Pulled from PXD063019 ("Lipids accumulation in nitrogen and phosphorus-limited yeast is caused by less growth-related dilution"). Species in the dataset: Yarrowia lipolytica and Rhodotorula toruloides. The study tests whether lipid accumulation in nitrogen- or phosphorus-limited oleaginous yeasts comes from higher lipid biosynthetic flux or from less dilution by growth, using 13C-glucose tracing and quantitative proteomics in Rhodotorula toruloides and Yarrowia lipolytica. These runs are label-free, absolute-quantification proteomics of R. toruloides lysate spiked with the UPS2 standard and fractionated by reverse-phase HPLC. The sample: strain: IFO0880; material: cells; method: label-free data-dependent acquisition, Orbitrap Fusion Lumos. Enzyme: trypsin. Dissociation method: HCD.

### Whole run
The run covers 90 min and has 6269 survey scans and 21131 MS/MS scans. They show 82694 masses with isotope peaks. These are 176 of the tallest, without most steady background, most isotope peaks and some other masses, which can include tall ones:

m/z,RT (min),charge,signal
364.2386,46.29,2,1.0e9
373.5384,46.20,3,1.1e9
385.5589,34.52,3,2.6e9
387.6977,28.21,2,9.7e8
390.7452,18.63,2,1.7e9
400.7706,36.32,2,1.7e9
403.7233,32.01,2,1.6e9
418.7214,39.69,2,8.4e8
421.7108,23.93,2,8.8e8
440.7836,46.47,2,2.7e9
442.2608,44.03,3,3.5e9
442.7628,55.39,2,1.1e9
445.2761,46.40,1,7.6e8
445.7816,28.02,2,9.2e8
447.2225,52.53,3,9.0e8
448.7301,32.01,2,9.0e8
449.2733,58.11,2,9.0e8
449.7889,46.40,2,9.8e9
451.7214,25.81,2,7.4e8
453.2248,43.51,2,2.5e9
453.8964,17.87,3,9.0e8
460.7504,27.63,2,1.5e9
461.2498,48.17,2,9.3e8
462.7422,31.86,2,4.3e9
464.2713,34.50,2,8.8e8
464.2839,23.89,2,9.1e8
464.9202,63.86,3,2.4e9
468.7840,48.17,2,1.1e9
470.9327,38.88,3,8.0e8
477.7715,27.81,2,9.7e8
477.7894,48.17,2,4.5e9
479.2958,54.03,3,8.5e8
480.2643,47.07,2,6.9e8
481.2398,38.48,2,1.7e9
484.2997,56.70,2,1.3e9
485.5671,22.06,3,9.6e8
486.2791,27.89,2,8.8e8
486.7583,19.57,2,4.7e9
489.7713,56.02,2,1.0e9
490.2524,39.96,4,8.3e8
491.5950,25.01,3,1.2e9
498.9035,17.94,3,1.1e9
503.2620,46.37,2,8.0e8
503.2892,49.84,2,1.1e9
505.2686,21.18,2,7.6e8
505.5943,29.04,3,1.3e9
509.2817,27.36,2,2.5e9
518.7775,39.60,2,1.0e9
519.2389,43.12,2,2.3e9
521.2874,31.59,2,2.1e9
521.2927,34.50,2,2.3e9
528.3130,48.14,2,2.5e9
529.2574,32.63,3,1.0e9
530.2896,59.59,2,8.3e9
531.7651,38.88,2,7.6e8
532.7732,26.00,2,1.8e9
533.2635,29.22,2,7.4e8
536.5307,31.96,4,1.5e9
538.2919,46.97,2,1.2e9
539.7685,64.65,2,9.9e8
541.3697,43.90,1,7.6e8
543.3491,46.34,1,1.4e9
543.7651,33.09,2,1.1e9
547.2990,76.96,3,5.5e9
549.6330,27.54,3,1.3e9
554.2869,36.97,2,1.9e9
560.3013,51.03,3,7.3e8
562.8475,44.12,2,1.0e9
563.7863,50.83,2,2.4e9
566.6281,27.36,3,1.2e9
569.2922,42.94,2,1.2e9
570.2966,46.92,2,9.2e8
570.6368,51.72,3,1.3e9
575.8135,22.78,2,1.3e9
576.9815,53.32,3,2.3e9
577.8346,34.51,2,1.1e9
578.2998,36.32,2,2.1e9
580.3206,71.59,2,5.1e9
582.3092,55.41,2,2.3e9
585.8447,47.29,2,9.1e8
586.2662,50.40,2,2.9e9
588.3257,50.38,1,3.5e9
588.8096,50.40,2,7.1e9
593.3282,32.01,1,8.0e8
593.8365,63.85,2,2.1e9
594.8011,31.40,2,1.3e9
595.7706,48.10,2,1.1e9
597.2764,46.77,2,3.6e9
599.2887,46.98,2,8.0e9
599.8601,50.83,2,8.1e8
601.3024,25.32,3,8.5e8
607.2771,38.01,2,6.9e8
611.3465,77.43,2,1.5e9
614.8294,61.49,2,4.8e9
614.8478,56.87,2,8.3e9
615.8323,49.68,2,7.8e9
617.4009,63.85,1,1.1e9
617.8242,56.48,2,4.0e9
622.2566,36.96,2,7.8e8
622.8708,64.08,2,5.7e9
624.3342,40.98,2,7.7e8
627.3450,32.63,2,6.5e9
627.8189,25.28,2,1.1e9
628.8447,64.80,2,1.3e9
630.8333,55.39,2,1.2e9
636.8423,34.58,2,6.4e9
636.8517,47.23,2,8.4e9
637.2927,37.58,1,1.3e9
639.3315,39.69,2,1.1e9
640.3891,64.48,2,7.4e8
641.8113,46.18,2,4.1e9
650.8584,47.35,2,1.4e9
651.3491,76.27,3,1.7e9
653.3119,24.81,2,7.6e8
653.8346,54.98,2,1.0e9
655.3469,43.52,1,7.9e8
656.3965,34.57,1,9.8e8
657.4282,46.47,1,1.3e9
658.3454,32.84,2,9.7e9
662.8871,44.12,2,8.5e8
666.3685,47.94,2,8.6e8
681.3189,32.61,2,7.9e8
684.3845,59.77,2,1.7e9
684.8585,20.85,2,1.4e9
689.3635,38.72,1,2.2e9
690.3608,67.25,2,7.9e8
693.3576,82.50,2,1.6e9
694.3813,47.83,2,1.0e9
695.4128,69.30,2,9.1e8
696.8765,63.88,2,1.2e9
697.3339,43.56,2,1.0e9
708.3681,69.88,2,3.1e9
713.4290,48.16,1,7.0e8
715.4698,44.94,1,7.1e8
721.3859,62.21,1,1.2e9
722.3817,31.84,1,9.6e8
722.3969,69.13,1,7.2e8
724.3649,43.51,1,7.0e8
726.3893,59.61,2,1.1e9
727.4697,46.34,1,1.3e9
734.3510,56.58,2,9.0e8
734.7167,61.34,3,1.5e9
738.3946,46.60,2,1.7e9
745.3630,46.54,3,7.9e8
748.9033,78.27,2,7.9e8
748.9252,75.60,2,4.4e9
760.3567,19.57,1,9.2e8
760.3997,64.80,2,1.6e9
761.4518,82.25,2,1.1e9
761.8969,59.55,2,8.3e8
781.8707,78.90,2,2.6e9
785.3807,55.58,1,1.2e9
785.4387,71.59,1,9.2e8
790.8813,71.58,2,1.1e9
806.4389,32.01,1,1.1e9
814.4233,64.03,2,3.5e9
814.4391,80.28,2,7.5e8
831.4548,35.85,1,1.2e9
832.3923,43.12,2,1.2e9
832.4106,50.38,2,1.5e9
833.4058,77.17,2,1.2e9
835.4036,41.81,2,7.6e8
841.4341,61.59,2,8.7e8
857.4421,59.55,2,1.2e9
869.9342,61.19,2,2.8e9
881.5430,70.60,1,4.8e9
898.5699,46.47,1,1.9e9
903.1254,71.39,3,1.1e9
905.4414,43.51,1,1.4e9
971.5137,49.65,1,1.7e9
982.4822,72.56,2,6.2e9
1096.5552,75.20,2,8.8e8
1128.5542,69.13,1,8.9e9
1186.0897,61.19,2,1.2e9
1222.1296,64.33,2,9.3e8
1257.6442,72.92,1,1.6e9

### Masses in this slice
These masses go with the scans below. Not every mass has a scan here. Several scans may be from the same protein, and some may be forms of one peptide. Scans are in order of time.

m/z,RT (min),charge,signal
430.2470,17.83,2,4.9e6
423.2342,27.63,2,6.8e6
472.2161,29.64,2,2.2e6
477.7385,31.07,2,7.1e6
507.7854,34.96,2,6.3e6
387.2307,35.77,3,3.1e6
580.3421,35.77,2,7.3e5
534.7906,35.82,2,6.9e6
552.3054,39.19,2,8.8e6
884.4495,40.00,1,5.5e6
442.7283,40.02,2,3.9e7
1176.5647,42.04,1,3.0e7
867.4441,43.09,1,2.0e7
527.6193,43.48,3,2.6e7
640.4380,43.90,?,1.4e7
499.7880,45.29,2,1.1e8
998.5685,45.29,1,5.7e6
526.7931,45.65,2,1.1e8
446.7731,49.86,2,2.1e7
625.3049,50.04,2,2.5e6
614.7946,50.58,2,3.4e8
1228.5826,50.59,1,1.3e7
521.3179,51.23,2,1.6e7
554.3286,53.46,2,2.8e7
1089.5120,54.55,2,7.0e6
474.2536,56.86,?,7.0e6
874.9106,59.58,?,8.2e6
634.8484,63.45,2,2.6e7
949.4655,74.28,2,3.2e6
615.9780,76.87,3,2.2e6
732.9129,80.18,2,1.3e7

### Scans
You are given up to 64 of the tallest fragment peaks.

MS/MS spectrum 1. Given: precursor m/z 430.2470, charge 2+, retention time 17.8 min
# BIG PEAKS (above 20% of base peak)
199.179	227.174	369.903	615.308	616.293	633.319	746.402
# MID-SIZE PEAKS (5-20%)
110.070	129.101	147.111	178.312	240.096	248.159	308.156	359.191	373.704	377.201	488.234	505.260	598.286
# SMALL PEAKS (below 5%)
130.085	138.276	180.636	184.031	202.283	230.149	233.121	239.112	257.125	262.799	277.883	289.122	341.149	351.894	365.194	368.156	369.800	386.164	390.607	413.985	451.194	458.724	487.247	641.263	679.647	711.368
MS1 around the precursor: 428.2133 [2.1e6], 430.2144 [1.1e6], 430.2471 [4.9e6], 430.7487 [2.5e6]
Peptide: LLQQETK, probability 99%
Assignments:
m/z 129.101: y1-H2O
m/z 130.085: y1-NH3
m/z 147.111: y1
m/z 199.179: a2
m/z 227.174: b2
m/z 230.149: y2-H2O
m/z 248.159: y2
m/z 257.125: int(QQ)
m/z 308.156: y5-H2O++
m/z 359.191: y3-H2O
m/z 365.194: y6-NH3++
m/z 368.156: int(QQE-H2O)
m/z 373.704: y6++
m/z 377.201: y3
m/z 386.164: int(QQE)
m/z 487.247: y4-H2O
m/z 488.234: y4-NH3
m/z 505.260: y4
m/z 615.308: y5-H2O
m/z 616.293: y5-NH3
m/z 633.319: y5
m/z 746.402: y6

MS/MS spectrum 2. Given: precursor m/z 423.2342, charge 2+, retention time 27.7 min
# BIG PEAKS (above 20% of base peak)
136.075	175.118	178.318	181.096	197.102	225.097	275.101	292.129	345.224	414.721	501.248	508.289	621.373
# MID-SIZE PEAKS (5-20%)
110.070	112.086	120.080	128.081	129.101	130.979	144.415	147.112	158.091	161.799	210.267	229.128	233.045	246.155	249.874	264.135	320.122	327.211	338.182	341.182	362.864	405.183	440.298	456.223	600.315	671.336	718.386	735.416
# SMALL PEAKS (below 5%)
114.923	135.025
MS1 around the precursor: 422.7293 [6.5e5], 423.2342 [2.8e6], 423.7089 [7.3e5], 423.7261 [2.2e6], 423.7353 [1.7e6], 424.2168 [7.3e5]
Peptide: SHIYVAR, probability 98%
Assignments:
m/z 110.070: immonium H
m/z 112.086: immonium R-NH3
m/z 136.075: immonium Y
m/z 158.091: y1-NH3
m/z 175.118: y1
m/z 197.102: a2
m/z 225.097: b2
m/z 229.128: y2-NH3
m/z 246.155: y2
m/z 338.182: b3
m/z 345.224: y3
m/z 414.721: precursor-NH3++
m/z 501.248: b4
m/z 508.289: y4
m/z 600.315: b5
m/z 621.373: y5

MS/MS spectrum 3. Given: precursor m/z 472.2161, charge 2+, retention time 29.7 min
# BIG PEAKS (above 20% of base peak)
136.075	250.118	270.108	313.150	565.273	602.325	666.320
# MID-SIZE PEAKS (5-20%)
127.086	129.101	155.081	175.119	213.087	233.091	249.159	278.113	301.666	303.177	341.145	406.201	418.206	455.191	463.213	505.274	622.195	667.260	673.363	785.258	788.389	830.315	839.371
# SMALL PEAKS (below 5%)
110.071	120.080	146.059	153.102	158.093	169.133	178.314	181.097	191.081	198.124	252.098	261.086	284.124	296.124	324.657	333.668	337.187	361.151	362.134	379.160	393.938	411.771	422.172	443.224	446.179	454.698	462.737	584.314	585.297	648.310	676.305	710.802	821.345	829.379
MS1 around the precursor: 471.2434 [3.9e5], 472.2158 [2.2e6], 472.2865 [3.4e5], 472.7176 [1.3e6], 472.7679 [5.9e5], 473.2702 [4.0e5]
Peptide: NYTFDGAR, probability 99%
Assignments:
m/z 120.080: immonium F
m/z 136.075: immonium Y
m/z 158.093: y1-NH3
m/z 175.119: y1
m/z 250.118: a2
m/z 261.086: b2-NH3
m/z 278.113: b2
m/z 303.177: y3
m/z 324.657: y6-H2O++
m/z 361.151: b3-H2O
m/z 362.134: b3-NH3
m/z 379.160: b3
m/z 418.206: y4
m/z 463.213: precursor-H2O++
m/z 565.273: y5
m/z 648.310: y6-H2O
m/z 666.320: y6
m/z 829.379: y7

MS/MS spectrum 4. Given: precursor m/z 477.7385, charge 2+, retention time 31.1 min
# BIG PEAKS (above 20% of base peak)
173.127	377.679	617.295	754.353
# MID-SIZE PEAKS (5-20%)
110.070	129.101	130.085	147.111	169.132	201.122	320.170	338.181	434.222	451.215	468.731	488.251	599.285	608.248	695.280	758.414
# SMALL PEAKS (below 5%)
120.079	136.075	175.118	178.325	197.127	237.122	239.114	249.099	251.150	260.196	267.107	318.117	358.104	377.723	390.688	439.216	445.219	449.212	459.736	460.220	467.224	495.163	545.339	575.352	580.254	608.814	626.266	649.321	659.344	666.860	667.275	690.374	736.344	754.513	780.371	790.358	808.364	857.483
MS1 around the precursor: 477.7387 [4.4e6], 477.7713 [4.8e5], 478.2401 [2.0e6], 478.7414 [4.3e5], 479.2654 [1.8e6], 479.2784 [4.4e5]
Peptide: SLHEC[Nethylmaleimide]LK, probability 99%
Assignments:
m/z 110.070: immonium H
m/z 129.101: y1-H2O
m/z 130.085: y1-NH3
m/z 147.111: y1
m/z 173.127: a2
m/z 201.122: b2
m/z 239.114: int(HE-CO)
m/z 249.099: int(HE-H2O)
m/z 251.150: int(LH)
m/z 260.196: y2
m/z 267.107: int(HE)
m/z 320.170: b3-H2O
m/z 338.181: b3
m/z 358.104: int(EC[Nethylmaleimide])
m/z 377.679: y5++
m/z 434.222: y6++
m/z 449.212: b4-H2O
m/z 467.224: b4
m/z 468.731: precursor-H2O++
m/z 488.251: y3
m/z 495.163: int(HEC[Nethylmaleimide])
m/z 599.285: y4-H2O
m/z 608.248: int(LHEC[Nethylmaleimide])
m/z 617.295: y4
m/z 695.280: b5
m/z 736.344: y5-H2O
m/z 754.353: y5
m/z 780.371: a6
m/z 790.358: b6-H2O
m/z 808.364: b6

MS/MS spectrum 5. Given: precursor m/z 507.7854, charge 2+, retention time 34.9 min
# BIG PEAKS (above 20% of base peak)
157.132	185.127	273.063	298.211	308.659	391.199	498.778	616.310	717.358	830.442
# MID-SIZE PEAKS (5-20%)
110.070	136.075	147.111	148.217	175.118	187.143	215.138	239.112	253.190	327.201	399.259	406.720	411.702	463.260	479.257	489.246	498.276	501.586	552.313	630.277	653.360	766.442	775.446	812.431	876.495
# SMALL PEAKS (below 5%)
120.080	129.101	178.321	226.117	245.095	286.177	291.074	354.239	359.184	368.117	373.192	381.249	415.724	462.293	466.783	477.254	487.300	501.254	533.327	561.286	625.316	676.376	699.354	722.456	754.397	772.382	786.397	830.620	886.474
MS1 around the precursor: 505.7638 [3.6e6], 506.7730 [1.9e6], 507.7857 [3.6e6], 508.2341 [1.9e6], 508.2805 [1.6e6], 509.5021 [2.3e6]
Peptide: ALLTPQPM[Oxidation]K, probability 99%
Assignments:
m/z 129.101: y1-H2O
m/z 147.111: y1
m/z 157.132: a2
m/z 185.127: b2
m/z 187.143: int(LT-CO)
m/z 215.138: int(LT)
m/z 226.117: int(PQ)
m/z 245.095: int(PM[Oxidation])
m/z 298.211: b3
m/z 308.659: y5++
m/z 327.201: y3-CH4SO
m/z 359.184: y6++
m/z 373.192: y3-H2O
m/z 381.249: b4-H2O
m/z 391.199: y3
m/z 399.259: b4
m/z 406.720: y7-H2O++
m/z 415.724: y7++
m/z 463.260: y8-H2O++
m/z 498.778: precursor-H2O++
m/z 552.313: y5-CH4SO
m/z 616.310: y5
m/z 653.360: y6-CH4SO
m/z 717.358: y6
m/z 766.442: y7-CH4SO
m/z 812.431: y7-H2O
m/z 830.442: y7

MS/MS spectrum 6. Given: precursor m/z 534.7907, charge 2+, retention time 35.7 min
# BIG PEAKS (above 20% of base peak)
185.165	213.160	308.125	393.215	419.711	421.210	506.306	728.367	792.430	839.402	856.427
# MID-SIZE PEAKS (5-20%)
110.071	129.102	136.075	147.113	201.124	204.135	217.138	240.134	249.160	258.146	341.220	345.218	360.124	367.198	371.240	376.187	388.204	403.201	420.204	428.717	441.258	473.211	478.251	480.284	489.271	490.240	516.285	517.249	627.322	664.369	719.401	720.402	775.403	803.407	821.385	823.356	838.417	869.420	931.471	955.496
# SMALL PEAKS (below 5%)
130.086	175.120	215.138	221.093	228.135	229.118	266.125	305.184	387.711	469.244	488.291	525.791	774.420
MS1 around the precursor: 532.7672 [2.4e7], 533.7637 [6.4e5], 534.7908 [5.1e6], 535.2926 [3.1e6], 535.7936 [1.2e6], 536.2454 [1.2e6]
Peptide: LVQTM[Oxidation]LYGK, probability 99%
Assignments:
m/z 129.102: y1-H2O
m/z 130.086: y1-NH3
m/z 136.075: immonium Y
m/z 147.113: y1
m/z 185.165: a2
m/z 204.135: y2
m/z 213.160: b2
m/z 221.093: int(YG)
m/z 228.135: int(VQ)
m/z 341.220: b3
m/z 367.198: y3
m/z 419.711: y7-H2O++
m/z 420.204: y7-NH3++
m/z 428.717: y7++
m/z 469.244: y8-H2O++
m/z 478.251: y8++
m/z 480.284: y4
m/z 525.791: precursor-H2O++
m/z 627.322: y5
m/z 664.369: y6-CH4SO
m/z 728.367: y6
m/z 792.430: y7-CH4SO
m/z 838.417: y7-H2O
m/z 839.402: y7-NH3
m/z 856.427: y7
m/z 955.496: y8

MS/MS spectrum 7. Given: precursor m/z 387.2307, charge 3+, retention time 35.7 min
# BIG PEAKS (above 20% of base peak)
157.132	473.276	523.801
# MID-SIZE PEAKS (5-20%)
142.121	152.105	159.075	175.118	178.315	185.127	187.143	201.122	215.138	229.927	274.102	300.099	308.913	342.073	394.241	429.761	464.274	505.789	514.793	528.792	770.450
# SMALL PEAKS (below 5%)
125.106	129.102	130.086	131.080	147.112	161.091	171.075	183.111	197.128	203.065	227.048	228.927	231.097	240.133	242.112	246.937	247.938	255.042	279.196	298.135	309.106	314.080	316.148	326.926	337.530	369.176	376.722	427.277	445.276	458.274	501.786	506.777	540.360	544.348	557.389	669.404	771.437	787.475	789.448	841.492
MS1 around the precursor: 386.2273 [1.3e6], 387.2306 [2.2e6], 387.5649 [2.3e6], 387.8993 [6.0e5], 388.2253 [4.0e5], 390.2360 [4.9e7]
Peptide: LTSATEIIRR, probability 99%
Assignments:
m/z 131.080: int(SA-CO)
m/z 159.075: int(SA)
m/z 175.118: y1
m/z 187.143: a2
m/z 197.128: b2-H2O
m/z 215.138: b2
m/z 231.097: int(TE)
m/z 279.196: y4++
m/z 394.241: y6++
m/z 427.277: y3-NH3
m/z 429.761: y7++
m/z 464.274: y8-H2O++
m/z 473.276: y8++
m/z 514.793: y9-H2O++
m/z 523.801: y9++
m/z 540.360: y4-NH3
m/z 557.389: y4
m/z 669.404: y5-NH3
m/z 770.450: y6-NH3
m/z 787.475: y6
m/z 841.492: y7-NH3

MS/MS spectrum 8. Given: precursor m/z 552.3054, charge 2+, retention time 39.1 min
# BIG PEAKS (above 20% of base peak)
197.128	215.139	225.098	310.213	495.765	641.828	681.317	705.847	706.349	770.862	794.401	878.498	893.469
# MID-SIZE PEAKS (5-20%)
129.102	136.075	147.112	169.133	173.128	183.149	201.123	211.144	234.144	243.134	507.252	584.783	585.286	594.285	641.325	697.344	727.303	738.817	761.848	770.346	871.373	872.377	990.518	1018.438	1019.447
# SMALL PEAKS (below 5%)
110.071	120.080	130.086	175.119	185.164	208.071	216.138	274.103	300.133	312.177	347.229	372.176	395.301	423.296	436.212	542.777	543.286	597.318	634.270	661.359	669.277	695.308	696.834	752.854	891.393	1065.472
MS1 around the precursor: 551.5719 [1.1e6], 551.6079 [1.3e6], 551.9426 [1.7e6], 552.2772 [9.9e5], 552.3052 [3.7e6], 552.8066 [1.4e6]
Peptide: IPVISSASSSR, probability 99%
Assignments:
m/z 175.119: y1
m/z 183.149: a2
m/z 211.144: b2
m/z 310.213: b3
m/z 395.301: a4
m/z 423.296: b4
m/z 436.212: y4
m/z 495.765: y10++
m/z 507.252: y5
m/z 594.285: y6
m/z 681.317: y7
m/z 794.401: y8
m/z 893.469: y9
m/z 990.518: y10

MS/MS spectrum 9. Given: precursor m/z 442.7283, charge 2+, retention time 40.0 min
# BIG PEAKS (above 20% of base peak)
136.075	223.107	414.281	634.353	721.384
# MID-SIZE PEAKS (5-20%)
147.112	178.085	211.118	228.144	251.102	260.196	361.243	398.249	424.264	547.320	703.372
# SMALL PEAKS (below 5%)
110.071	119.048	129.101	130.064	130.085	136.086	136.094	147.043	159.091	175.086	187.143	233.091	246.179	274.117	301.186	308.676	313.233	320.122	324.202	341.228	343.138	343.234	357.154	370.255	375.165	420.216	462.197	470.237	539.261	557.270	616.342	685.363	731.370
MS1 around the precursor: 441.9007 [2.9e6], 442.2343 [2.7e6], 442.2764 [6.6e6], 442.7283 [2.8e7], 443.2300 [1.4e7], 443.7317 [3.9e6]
Peptide: YSSWTIK, probability 99%
Assignments:
m/z 129.101: y1-H2O
m/z 130.085: y1-NH3
m/z 136.075: immonium Y
m/z 147.112: y1
m/z 159.091: immonium W
m/z 223.107: a2
m/z 233.091: b2-H2O
m/z 251.102: b2
m/z 260.196: y2
m/z 274.117: int(SW)
m/z 308.676: y5-H2O++
m/z 320.122: b3-H2O
m/z 343.234: y3-H2O
m/z 357.154: int(SWT-H2O)
m/z 361.243: y3
m/z 375.165: int(SWT)
m/z 462.197: int(SSWT)
m/z 547.320: y4
m/z 616.342: y5-H2O
m/z 634.353: y5
m/z 703.372: y6-H2O
m/z 721.384: y6

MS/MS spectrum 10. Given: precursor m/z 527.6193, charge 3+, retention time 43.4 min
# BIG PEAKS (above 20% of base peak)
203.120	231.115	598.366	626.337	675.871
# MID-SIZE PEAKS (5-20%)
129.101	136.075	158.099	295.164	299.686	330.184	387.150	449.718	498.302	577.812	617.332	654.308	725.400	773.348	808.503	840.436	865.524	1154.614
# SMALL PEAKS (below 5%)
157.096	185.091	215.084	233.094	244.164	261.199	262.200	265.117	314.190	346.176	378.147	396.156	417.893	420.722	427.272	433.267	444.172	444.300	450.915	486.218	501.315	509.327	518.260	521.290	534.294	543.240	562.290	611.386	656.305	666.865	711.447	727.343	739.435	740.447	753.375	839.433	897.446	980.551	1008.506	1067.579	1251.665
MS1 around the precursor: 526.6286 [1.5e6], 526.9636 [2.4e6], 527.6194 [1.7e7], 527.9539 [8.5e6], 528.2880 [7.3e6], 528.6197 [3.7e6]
Peptide: MVVPSSDGPIPTRPK, probability 99%
Assignments:
m/z 129.101: y1-H2O
m/z 157.096: int(PS-CO)
m/z 185.091: int(PS)
m/z 203.120: a2
m/z 231.115: b2
m/z 244.164: y2
m/z 299.686: y5++
m/z 330.184: b3
m/z 387.150: int(PSSD)
m/z 417.893: y12+++
m/z 433.267: y8++
m/z 444.172: int(PSSDG)
m/z 450.915: y13+++
m/z 501.315: y4
m/z 534.294: y10++
m/z 577.812: y11++
m/z 598.366: y5
m/z 617.332: y12-H2O++
m/z 626.337: y12++
m/z 666.865: y13-H2O++
m/z 675.871: y13++
m/z 711.447: y6
m/z 725.400: y14++
m/z 773.348: b8
m/z 808.503: y7
m/z 865.524: y8
m/z 980.551: y9
m/z 1067.579: y10
m/z 1154.614: y11
m/z 1251.665: y12

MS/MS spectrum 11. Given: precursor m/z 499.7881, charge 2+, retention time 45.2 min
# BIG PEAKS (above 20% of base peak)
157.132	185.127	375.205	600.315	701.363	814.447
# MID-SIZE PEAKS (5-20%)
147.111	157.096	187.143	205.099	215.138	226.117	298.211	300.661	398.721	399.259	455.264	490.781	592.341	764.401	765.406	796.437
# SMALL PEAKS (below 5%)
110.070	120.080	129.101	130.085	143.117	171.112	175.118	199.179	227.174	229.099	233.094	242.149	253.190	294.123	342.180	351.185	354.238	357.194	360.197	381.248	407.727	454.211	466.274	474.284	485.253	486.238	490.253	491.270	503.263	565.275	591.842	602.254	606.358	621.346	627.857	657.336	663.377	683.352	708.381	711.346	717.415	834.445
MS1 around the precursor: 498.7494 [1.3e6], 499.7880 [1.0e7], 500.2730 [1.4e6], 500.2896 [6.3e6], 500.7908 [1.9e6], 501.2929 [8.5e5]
Compared with scan 5, this peptide measures about 15.99 Da lighter. The peaks in common include that scan's b2, b3, b4 and y1. Moved by the same mass, divided by the ion's charge: that scan's y3 to 375.205, y5 to 600.315, y5++ to 300.661, y6 to 701.363, y6++ to 351.185.
Peptide: ALLTPQPMK, probability 99%
Assignments:
m/z 129.101: y1-H2O
m/z 130.085: y1-NH3
m/z 147.111: y1
m/z 157.132: a2
m/z 185.127: b2
m/z 187.143: int(LT-CO)
m/z 199.179: int(LL-CO)
m/z 215.138: int(LT)
m/z 226.117: int(PQ)
m/z 227.174: int(LL)
m/z 229.099: int(PM)
m/z 298.211: b3
m/z 300.661: y5++
m/z 342.180: y6-H2O++
m/z 351.185: y6++
m/z 357.194: y3-H2O
m/z 375.205: y3
m/z 381.248: b4-H2O
m/z 398.721: y7-H2O++
m/z 399.259: b4
m/z 407.727: y7++
m/z 454.211: int(PQPM)
m/z 455.264: y8-H2O++
m/z 485.253: y4-H2O
m/z 486.238: y4-NH3
m/z 490.781: precursor-H2O++
m/z 491.270: precursor-NH3++
m/z 503.263: y4
m/z 600.315: y5
m/z 606.358: b6-H2O
m/z 683.352: y6-H2O
m/z 701.363: y6
m/z 796.437: y7-H2O
m/z 814.447: y7
m/z 834.445: b8-H2O

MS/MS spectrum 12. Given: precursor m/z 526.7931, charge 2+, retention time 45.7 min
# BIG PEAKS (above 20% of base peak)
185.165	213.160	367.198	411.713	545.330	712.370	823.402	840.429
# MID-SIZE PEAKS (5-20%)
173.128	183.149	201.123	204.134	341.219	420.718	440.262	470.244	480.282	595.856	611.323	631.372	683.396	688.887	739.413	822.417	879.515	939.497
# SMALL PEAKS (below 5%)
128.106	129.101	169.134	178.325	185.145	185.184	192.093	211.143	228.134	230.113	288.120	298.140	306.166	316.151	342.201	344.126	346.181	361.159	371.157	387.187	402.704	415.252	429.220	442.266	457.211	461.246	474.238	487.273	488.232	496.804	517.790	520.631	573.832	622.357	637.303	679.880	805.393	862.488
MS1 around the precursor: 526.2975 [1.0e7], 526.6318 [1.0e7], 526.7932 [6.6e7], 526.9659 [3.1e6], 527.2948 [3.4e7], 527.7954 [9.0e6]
Against scan 6, the neutral mass is about 16.00 Da lighter. Recurring here: that scan's b2, b3, y2, y3 and y4. Shifted by that mass, divided by the ion's charge: that scan's y5 to 611.323, y6 to 712.370, y7 to 840.429, y7++ to 420.718, y8 to 939.497.
Peptide: LVQTMLYGK, probability 99%
Assignments:
m/z 129.101: y1-H2O
m/z 185.165: a2
m/z 204.134: y2
m/z 213.160: b2
m/z 228.134: int(VQ)
m/z 230.113: int(QT)
m/z 306.166: y5++
m/z 341.219: b3
m/z 346.181: int(TML)
m/z 367.198: y3
m/z 411.713: y7-H2O++
m/z 420.718: y7++
m/z 442.266: b4
m/z 461.246: y8-H2O++
m/z 474.238: int(QTML)
m/z 480.282: y4
m/z 517.790: precursor-H2O++
m/z 611.323: y5
m/z 712.370: y6
m/z 822.417: y7-H2O
m/z 823.402: y7-NH3
m/z 840.429: y7
m/z 939.497: y8
Apparently also in the isolation window: VTDATPIPVPGTRPR, 3+, precursor 526.30. Ions: b2 201.123, b3 316.151, b4 387.187, b5 488.232, y6 683.396, y8 879.515

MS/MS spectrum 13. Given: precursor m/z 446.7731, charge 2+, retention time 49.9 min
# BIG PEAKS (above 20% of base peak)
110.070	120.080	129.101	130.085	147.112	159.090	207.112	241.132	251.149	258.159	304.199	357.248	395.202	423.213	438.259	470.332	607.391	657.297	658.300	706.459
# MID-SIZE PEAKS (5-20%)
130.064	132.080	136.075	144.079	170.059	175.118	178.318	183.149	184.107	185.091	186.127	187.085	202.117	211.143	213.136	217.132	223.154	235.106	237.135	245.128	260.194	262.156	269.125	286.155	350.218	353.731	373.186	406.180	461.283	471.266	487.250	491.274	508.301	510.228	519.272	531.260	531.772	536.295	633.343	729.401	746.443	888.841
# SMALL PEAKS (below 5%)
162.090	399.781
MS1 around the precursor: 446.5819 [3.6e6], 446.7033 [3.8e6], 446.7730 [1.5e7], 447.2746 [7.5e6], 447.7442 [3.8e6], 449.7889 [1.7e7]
Peptide: WVHLPLK, probability 99%
Assignments:
m/z 110.070: immonium H
m/z 129.101: y1-H2O
m/z 130.085: y1-NH3
m/z 147.112: y1
m/z 159.090: immonium W
m/z 183.149: int(LP-CO)
m/z 211.143: int(LP)
m/z 223.154: int(HL-CO)
m/z 237.135: int(VH)
m/z 251.149: int(HL)
m/z 258.159: a2
m/z 260.194: y2
m/z 286.155: b2
m/z 304.199: y5++
m/z 350.218: int(VHL)
m/z 353.731: y6++
m/z 357.248: y3
m/z 423.213: b3
m/z 438.259: precursor-NH3++
m/z 461.283: int(HLPL)
m/z 470.332: y4
m/z 508.301: a4
m/z 536.295: b4
m/z 607.391: y5
m/z 633.343: b5
m/z 706.459: y6

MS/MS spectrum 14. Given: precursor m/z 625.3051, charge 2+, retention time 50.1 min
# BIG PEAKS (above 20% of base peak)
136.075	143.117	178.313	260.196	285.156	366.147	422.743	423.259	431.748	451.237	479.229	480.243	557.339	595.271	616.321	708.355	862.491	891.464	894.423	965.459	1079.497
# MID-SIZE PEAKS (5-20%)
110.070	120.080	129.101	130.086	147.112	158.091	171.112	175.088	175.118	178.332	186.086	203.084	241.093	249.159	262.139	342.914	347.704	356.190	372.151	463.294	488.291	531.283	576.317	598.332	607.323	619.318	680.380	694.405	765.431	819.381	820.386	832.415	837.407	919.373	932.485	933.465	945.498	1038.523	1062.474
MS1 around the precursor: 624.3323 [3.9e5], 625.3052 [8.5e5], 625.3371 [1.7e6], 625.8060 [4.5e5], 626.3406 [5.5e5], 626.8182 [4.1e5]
Peptide: GINAGEIDFADK, probability 99%
Assignments:
m/z 120.080: immonium F
m/z 129.101: y1-H2O
m/z 130.086: y1-NH3
m/z 143.117: a2
m/z 147.112: y1
m/z 171.112: b2
m/z 262.139: y2
m/z 285.156: b3
m/z 356.190: b4
m/z 372.151: int(NAGE)
m/z 480.243: y4
m/z 595.271: y5
m/z 708.355: y6
m/z 819.381: y7-H2O
m/z 820.386: y7-NH3
m/z 837.407: y7
m/z 894.423: y8
m/z 965.459: y9
m/z 1062.474: y10-NH3
m/z 1079.497: y10

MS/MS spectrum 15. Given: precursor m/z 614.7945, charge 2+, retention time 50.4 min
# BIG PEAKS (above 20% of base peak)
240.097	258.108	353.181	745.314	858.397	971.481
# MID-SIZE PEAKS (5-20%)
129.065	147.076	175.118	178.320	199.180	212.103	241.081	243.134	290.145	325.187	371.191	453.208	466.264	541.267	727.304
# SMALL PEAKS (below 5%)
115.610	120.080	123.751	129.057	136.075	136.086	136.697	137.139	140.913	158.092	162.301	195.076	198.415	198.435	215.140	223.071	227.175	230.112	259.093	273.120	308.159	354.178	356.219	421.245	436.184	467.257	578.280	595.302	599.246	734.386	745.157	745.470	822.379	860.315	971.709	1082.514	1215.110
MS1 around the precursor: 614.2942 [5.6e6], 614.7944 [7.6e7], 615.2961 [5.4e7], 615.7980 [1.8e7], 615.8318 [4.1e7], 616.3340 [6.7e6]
Peptide: EQLLEYYDR, probability 99%
Assignments:
m/z 136.075: immonium Y
m/z 158.092: y1-NH3
m/z 175.118: y1
m/z 199.180: int(LL-CO)
m/z 215.140: int(LE-CO)
m/z 227.175: int(LL)
m/z 230.112: a2
m/z 240.097: b2-H2O
m/z 241.081: b2-NH3
m/z 243.134: int(LE)
m/z 258.108: b2
m/z 273.120: y2-NH3
m/z 290.145: y2
m/z 353.181: b3-H2O
m/z 356.219: int(LLE)
m/z 371.191: b3
m/z 436.184: y3-NH3
m/z 453.208: y3
m/z 466.264: b4-H2O
m/z 541.267: y8-H2O++
m/z 595.302: b5-H2O
m/z 599.246: y4-NH3
m/z 727.304: y5-H2O
m/z 745.314: y5
m/z 858.397: y6
m/z 971.481: y7
m/z 1082.514: y8-NH3

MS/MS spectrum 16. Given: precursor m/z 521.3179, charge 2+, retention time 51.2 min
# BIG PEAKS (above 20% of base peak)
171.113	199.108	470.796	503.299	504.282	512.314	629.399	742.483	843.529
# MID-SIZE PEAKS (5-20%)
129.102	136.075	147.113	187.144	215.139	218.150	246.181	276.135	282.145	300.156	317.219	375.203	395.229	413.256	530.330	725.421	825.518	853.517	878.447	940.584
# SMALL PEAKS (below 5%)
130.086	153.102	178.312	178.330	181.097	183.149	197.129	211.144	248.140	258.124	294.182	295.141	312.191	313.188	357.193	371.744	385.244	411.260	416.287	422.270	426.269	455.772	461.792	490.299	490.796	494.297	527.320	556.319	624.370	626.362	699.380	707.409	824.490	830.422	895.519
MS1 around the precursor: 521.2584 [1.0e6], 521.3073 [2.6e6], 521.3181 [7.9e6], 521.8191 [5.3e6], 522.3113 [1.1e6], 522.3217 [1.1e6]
Peptide: TPTLVNVVAK, probability 99%
Assignments:
m/z 129.102: y1-H2O
m/z 130.086: y1-NH3
m/z 147.113: y1
m/z 171.113: a2
m/z 181.097: b2-H2O
m/z 187.144: int(TL-CO)
m/z 197.129: int(TL-H2O)
m/z 199.108: b2
m/z 215.139: int(TL)
m/z 218.150: y2
m/z 282.145: b3-H2O
m/z 294.182: int(PTL-H2O)
m/z 300.156: b3
m/z 312.191: int(PTL)
m/z 313.188: int(VNV)
m/z 317.219: y3
m/z 371.744: y7++
m/z 395.229: b4-H2O
m/z 411.260: int(PTLV)
m/z 416.287: y4
m/z 422.270: y8++
m/z 426.269: int(LVNV)
m/z 461.792: y9-H2O++
m/z 470.796: y9++
m/z 494.297: b5-H2O
m/z 512.314: b5
m/z 530.330: y5
m/z 624.370: int(PTLVNV)
m/z 629.399: y6
m/z 707.409: b7-H2O
m/z 725.421: b7
m/z 742.483: y7
m/z 824.490: b8
m/z 825.518: y8-H2O
m/z 843.529: y8
m/z 895.519: b9
m/z 940.584: y9

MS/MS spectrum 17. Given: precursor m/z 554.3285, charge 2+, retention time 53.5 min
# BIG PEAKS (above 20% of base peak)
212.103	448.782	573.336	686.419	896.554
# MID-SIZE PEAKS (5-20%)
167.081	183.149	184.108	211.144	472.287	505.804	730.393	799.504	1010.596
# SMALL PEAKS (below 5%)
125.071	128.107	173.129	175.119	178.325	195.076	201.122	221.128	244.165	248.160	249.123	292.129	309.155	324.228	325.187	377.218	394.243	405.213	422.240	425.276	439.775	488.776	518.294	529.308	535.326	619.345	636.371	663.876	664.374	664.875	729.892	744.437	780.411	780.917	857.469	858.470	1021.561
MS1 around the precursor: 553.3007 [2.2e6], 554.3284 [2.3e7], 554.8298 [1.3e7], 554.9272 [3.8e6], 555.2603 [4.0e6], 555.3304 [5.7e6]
Peptide: PNPILTPSIR, probability 99%
Assignments:
m/z 173.129: int(SI-CO)
m/z 175.119: y1
m/z 183.149: int(PI-CO)
m/z 184.108: a2
m/z 195.076: b2-NH3
m/z 201.122: int(SI)
m/z 211.144: int(PI)
m/z 212.103: b2
m/z 292.129: b3-NH3
m/z 309.155: b3
m/z 324.228: int(PIL)
m/z 325.187: int(NPI)
m/z 394.243: a4
m/z 405.213: b4-NH3
m/z 422.240: b4
m/z 425.276: int(PILT)
m/z 439.775: y8-H2O++
m/z 448.782: y8++
m/z 472.287: y4
m/z 505.804: y9++
m/z 518.294: b5-NH3
m/z 535.326: b5
m/z 573.336: y5
m/z 619.345: b6-NH3
m/z 636.371: b6
m/z 686.419: y6
m/z 799.504: y7
m/z 896.554: y8
m/z 1010.596: y9

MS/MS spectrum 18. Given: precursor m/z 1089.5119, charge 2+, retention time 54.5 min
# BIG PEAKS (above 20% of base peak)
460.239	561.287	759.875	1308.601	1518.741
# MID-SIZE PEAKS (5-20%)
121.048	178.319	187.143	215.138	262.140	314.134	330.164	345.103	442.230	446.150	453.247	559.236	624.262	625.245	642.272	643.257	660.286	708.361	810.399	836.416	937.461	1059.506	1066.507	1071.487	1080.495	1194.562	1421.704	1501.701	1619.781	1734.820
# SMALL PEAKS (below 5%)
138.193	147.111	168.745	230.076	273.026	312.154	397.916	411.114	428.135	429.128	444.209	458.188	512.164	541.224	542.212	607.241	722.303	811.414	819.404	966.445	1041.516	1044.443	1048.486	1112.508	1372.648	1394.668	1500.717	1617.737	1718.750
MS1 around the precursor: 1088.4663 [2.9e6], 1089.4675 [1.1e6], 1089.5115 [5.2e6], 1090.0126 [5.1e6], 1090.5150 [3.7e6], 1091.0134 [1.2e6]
Peptide: TLDNDTPLNQETQFTPTDK, probability 99%
Assignments:
m/z 147.111: y1
m/z 187.143: a2
m/z 215.138: b2
m/z 230.076: int(DN)
m/z 262.140: y2
m/z 312.154: b3-H2O
m/z 314.134: int(DTP)
m/z 330.164: b3
m/z 345.103: int(DND)
m/z 442.230: y4-H2O
m/z 444.209: b4
m/z 446.150: int(DNDT)
m/z 453.247: int(PLNQ)
m/z 458.188: int(LDND)
m/z 460.239: y4
m/z 541.224: b5-H2O
m/z 542.212: b5-NH3
m/z 559.236: b5
m/z 561.287: y5
m/z 642.272: b6-H2O
m/z 643.257: b6-NH3
m/z 660.286: b6
m/z 708.361: y6
m/z 759.875: y13++
m/z 810.399: y14++
m/z 836.416: y7
m/z 937.461: y8
m/z 966.445: b9-H2O
m/z 1048.486: y9-H2O
m/z 1066.507: y9
m/z 1194.562: y10
m/z 1308.601: y11
m/z 1518.741: y13
m/z 1617.737: b14
m/z 1619.781: y14
m/z 1734.820: y15

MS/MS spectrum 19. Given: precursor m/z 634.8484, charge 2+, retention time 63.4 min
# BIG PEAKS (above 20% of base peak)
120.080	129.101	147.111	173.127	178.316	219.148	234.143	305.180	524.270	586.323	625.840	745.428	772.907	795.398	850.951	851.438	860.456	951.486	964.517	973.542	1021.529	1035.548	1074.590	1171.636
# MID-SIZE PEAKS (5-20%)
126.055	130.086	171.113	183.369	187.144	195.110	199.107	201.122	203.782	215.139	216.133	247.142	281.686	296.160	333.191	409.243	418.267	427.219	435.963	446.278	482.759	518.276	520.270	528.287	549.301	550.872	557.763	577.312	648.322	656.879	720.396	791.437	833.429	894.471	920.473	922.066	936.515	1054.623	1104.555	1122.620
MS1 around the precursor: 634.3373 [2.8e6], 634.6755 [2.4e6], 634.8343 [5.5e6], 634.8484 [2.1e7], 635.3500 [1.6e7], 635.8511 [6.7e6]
Peptide: PPTIDPVMLASK, probability 99%
Assignments:
m/z 129.101: y1-H2O
m/z 130.086: y1-NH3
m/z 147.111: y1
m/z 171.113: int(PT-CO)
m/z 187.144: int(TI-CO)
m/z 195.110: b2
m/z 199.107: int(PT)
m/z 215.139: int(TI)
m/z 216.133: y2-H2O
m/z 234.143: y2
m/z 296.160: b3
m/z 305.180: y3
m/z 409.243: b4
m/z 418.267: y4
m/z 427.219: int(PTID)
m/z 524.270: b5
m/z 549.301: y5
m/z 577.312: y11-H2O++
m/z 586.323: y11++
m/z 625.840: precursor-H2O++
m/z 720.396: b7
m/z 745.428: y7
m/z 833.429: b8-H2O
m/z 851.438: b8
m/z 860.456: y8
m/z 936.515: a9
m/z 964.517: b9
m/z 973.542: y9
m/z 1035.548: b10
m/z 1074.590: y10
m/z 1104.555: b11-H2O
m/z 1171.636: y11

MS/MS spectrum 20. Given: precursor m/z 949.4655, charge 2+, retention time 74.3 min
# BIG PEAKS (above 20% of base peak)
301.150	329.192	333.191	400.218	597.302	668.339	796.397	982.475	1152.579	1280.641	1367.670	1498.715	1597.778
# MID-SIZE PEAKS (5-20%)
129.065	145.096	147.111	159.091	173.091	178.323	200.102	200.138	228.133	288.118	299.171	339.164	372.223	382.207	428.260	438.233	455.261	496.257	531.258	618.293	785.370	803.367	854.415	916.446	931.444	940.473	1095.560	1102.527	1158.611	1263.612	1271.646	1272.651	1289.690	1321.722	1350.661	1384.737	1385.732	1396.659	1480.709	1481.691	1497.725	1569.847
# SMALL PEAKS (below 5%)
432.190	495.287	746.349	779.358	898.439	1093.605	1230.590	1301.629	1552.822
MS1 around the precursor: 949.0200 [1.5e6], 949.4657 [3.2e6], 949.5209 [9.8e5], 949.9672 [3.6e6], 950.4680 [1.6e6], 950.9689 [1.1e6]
Peptide: TAQVMSQGIWQATYWK, probability 99%
Assignments:
m/z 145.096: a2
m/z 147.111: y1
m/z 159.091: immonium W
m/z 173.091: b2
m/z 200.102: int(AQ)
m/z 200.138: int(QV-CO)
m/z 228.133: int(QV)
m/z 299.171: int(AQV)
m/z 301.150: b3
m/z 333.191: y2
m/z 372.223: a4
m/z 382.207: b4-H2O
m/z 400.218: b4
m/z 496.257: y3
m/z 531.258: b5
m/z 597.302: y4
m/z 618.293: b6
m/z 668.339: y5
m/z 746.349: b7
m/z 796.397: y6
m/z 803.367: b8
m/z 854.415: y14-H2O++
m/z 898.439: b9-H2O
m/z 916.446: b9
m/z 982.475: y7
m/z 1095.560: y8
m/z 1102.527: b10
m/z 1152.579: y9
m/z 1230.590: b11
m/z 1263.612: y10-NH3
m/z 1280.641: y10
m/z 1301.629: b12
m/z 1367.670: y11
m/z 1480.709: y12-H2O
m/z 1481.691: y12-NH3
m/z 1498.715: y12
m/z 1597.778: y13

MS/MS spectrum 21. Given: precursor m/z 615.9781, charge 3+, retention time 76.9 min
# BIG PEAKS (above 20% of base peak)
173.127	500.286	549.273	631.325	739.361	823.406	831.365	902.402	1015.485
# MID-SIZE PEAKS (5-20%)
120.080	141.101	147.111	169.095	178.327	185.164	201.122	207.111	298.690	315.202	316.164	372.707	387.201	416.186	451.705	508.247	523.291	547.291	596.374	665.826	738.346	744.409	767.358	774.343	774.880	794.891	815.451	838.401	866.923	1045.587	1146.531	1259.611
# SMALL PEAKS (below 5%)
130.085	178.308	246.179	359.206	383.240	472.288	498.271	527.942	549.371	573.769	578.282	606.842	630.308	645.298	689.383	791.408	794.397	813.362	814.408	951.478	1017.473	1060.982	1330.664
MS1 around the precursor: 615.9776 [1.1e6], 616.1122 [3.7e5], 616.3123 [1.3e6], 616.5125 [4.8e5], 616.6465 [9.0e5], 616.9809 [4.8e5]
Peptide: LSPAFALMLAGEM[Oxidation]DHVK, probability 99%
Assignments:
m/z 120.080: immonium F
m/z 130.085: y1-NH3
m/z 141.101: int(PA-CO)
m/z 147.111: y1
m/z 169.095: int(PA)
m/z 173.127: a2
m/z 201.122: b2
m/z 246.179: y2
m/z 316.164: int(PAF)
m/z 383.240: y3
m/z 387.201: int(PAFA)
m/z 416.186: y7++
m/z 451.705: y8++
m/z 498.271: y4
m/z 500.286: int(PAFAL)
m/z 508.247: y9++
m/z 549.273: y15+++
m/z 573.769: y10++
m/z 578.282: y16+++
m/z 630.308: y11++
m/z 631.325: int(PAFALM)
m/z 645.298: y5
m/z 665.826: y12++
m/z 739.361: y13++
m/z 774.343: y6
m/z 774.880: y14++
m/z 791.408: y15-CH4SO++
m/z 813.362: y7-H2O
m/z 814.408: y15-H2O++
m/z 823.406: y15++
m/z 831.365: y7
m/z 838.401: y8-CH4SO
m/z 866.923: y16++
m/z 902.402: y8
m/z 1015.485: y9
m/z 1146.531: y10
m/z 1259.611: y11

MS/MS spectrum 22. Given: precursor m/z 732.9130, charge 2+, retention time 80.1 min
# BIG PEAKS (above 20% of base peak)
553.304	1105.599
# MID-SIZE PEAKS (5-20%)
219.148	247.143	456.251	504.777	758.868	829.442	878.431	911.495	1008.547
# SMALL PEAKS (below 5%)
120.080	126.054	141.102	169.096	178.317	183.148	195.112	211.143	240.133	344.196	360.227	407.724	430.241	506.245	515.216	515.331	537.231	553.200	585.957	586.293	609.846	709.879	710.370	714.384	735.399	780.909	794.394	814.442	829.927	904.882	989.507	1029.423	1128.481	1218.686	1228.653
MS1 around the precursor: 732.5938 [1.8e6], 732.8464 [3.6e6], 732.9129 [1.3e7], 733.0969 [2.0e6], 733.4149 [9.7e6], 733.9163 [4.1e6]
Peptide: FVLPPPPSDLLNR, probability 99%
Assignments:
m/z 120.080: immonium F
m/z 183.148: int(LP-CO)
m/z 195.112: int(PP)
m/z 211.143: int(LP)
m/z 219.148: a2
m/z 247.143: b2
m/z 360.227: b3
m/z 407.724: y7++
m/z 456.251: y8++
m/z 504.777: y9++
m/z 515.331: y4
m/z 553.304: y10++
m/z 609.846: y11++
m/z 814.442: y7
m/z 911.495: y8
m/z 1008.547: y9
m/z 1105.599: y10
m/z 1218.686: y11

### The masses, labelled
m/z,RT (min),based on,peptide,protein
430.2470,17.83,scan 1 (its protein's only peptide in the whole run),LLQQETK,KRI1-like family C-terminal-domain containing protein (A0A0K3CK79) (rests on one peptide)
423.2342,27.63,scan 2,SHIYVAR,WD40-repeat-containing domain protein (A0A2T0A943)
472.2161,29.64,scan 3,NYTFDGAR,BY PROTMAP: gi|472583183|gb|EMS20837.1| mitochondrial import receptor subunit TOM40 [Rhodosporidium toruloides NP11] gi|647397407|emb|CDR40390.1| RHTO0S05e02762g1_1 [Rhodosporidium toruloides] (A0A0K3CK86)
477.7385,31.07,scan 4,SLHEC[Nethylmaleimide]LK,Acetyl-CoA hydrolase (A0A2T0A9S8)
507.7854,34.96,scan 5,ALLTPQPM[Oxidation]K,Eukaryotic translation initiation factor 5B (A0A0K3CIQ8)
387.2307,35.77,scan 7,LTSATEIIRR,1-phosphatidylinositol 4-kinase (A0A0K3CFU3)
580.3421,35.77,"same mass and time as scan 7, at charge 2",LTSATEIIRR,1-phosphatidylinositol 4-kinase (A0A0K3CFU3)
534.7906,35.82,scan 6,LVQTM[Oxidation]LYGK,20S proteasome subunit beta 6 (A0A2S9ZXZ9)
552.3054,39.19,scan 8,IPVISSASSSR,SNF2 family DNA-dependent ATPase (A0A2T0ABB4)
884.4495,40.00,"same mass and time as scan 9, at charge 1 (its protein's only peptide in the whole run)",YSSWTIK,RHTO0S25e01750g1_1 (A0A061BMX3) (rests on one peptide)
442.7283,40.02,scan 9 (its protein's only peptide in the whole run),YSSWTIK,RHTO0S25e01750g1_1 (A0A061BMX3) (rests on one peptide)
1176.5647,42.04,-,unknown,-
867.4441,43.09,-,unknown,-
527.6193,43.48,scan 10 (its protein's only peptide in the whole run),MVVPSSDGPIPTRPK,Proteophosphoglycan ppg4 (A0A0K3CG42) (rests on one peptide)
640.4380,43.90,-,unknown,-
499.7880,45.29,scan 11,ALLTPQPMK,Eukaryotic translation initiation factor 5B (A0A0K3CIQ8)
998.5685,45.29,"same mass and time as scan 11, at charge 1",ALLTPQPMK,Eukaryotic translation initiation factor 5B (A0A0K3CIQ8)
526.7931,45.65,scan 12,LVQTMLYGK,20S proteasome subunit beta 6 (A0A2S9ZXZ9)
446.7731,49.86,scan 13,WVHLPLK,20S proteasome subunit beta 6 (A0A2S9ZXZ9)
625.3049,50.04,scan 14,GINAGEIDFADK,Acetyl-CoA hydrolase (A0A2T0A9S8)
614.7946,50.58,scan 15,EQLLEYYDR,Acetyl-CoA hydrolase (A0A2T0A9S8)
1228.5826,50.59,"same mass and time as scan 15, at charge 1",EQLLEYYDR,Acetyl-CoA hydrolase (A0A2T0A9S8)
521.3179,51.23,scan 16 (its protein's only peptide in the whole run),TPTLVNVVAK,alkaline phosphatase (A0A2T0A771) (rests on one peptide)
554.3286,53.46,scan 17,PNPILTPSIR,NADH dehydrogenase [ubiquinone] 1 alpha subcomplex subunit (A0A0K3CK36)
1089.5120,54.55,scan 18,TLDNDTPLNQETQFTPTDK,1-phosphatidylinositol 4-kinase (A0A0K3CFU3)
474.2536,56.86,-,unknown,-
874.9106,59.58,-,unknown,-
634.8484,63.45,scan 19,PPTIDPVMLASK,NADH dehydrogenase [ubiquinone] 1 alpha subcomplex subunit (A0A0K3CK36)
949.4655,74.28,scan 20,TAQVMSQGIWQATYWK,BY PROTMAP: gi|472583183|gb|EMS20837.1| mitochondrial import receptor subunit TOM40 [Rhodosporidium toruloides NP11] gi|647397407|emb|CDR40390.1| RHTO0S05e02762g1_1 [Rhodosporidium toruloides] (A0A0K3CK86)
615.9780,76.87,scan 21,LSPAFALMLAGEM[Oxidation]DHVK,BY PROTMAP: gi|472583183|gb|EMS20837.1| mitochondrial import receptor subunit TOM40 [Rhodosporidium toruloides NP11] gi|647397407|emb|CDR40390.1| RHTO0S05e02762g1_1 [Rhodosporidium toruloides] (A0A0K3CK86)
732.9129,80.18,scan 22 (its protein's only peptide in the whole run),FVLPPPPSDLLNR,Uncharacterized protein (A0A2T0AAW3) (rests on one peptide)

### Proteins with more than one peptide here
- Scans 3, 20 and 21: 3 peptides of BY PROTMAP: gi|472583183|gb|EMS20837.1| mitochondrial import receptor subunit TOM40 [Rhodosporidium toruloides NP11] gi|647397407|emb|CDR40390.1| RHTO0S05e02762g1_1 [Rhodosporidium toruloides] (FGENESH: predicted gene_6.424, A0A0K3CK86). These scans cover residues 70-77, 252-267 and 325-341 of its 376 residues.
- Scans 4, 14 and 15: 3 peptides of Acetyl-CoA hydrolase (AAT19DRAFT_13797, A0A2T0A9S8). These scans cover residues 115-126 and 489-504 of its 536 residues.
- Scans 6, 12 and 13: 2 peptides of 20S proteasome subunit beta 6 (AAT19DRAFT_10793, A0A2S9ZXZ9). These scans cover residues 97-105 and 221-227 of its 229 residues.
- Scans 7 and 18: 2 peptides of 1-phosphatidylinositol 4-kinase (FGENESH: predicted gene_7.54, A0A0K3CFU3). These scans cover residues 393-402 and 1113-1131 of its 1907 residues.
- Scans 17 and 19: 2 peptides of NADH dehydrogenase [ubiquinone] 1 alpha subcomplex subunit (FGENESH: predicted gene_6.369, A0A0K3CK36). These scans cover residues 2-11 and 91-102 of its 141 residues.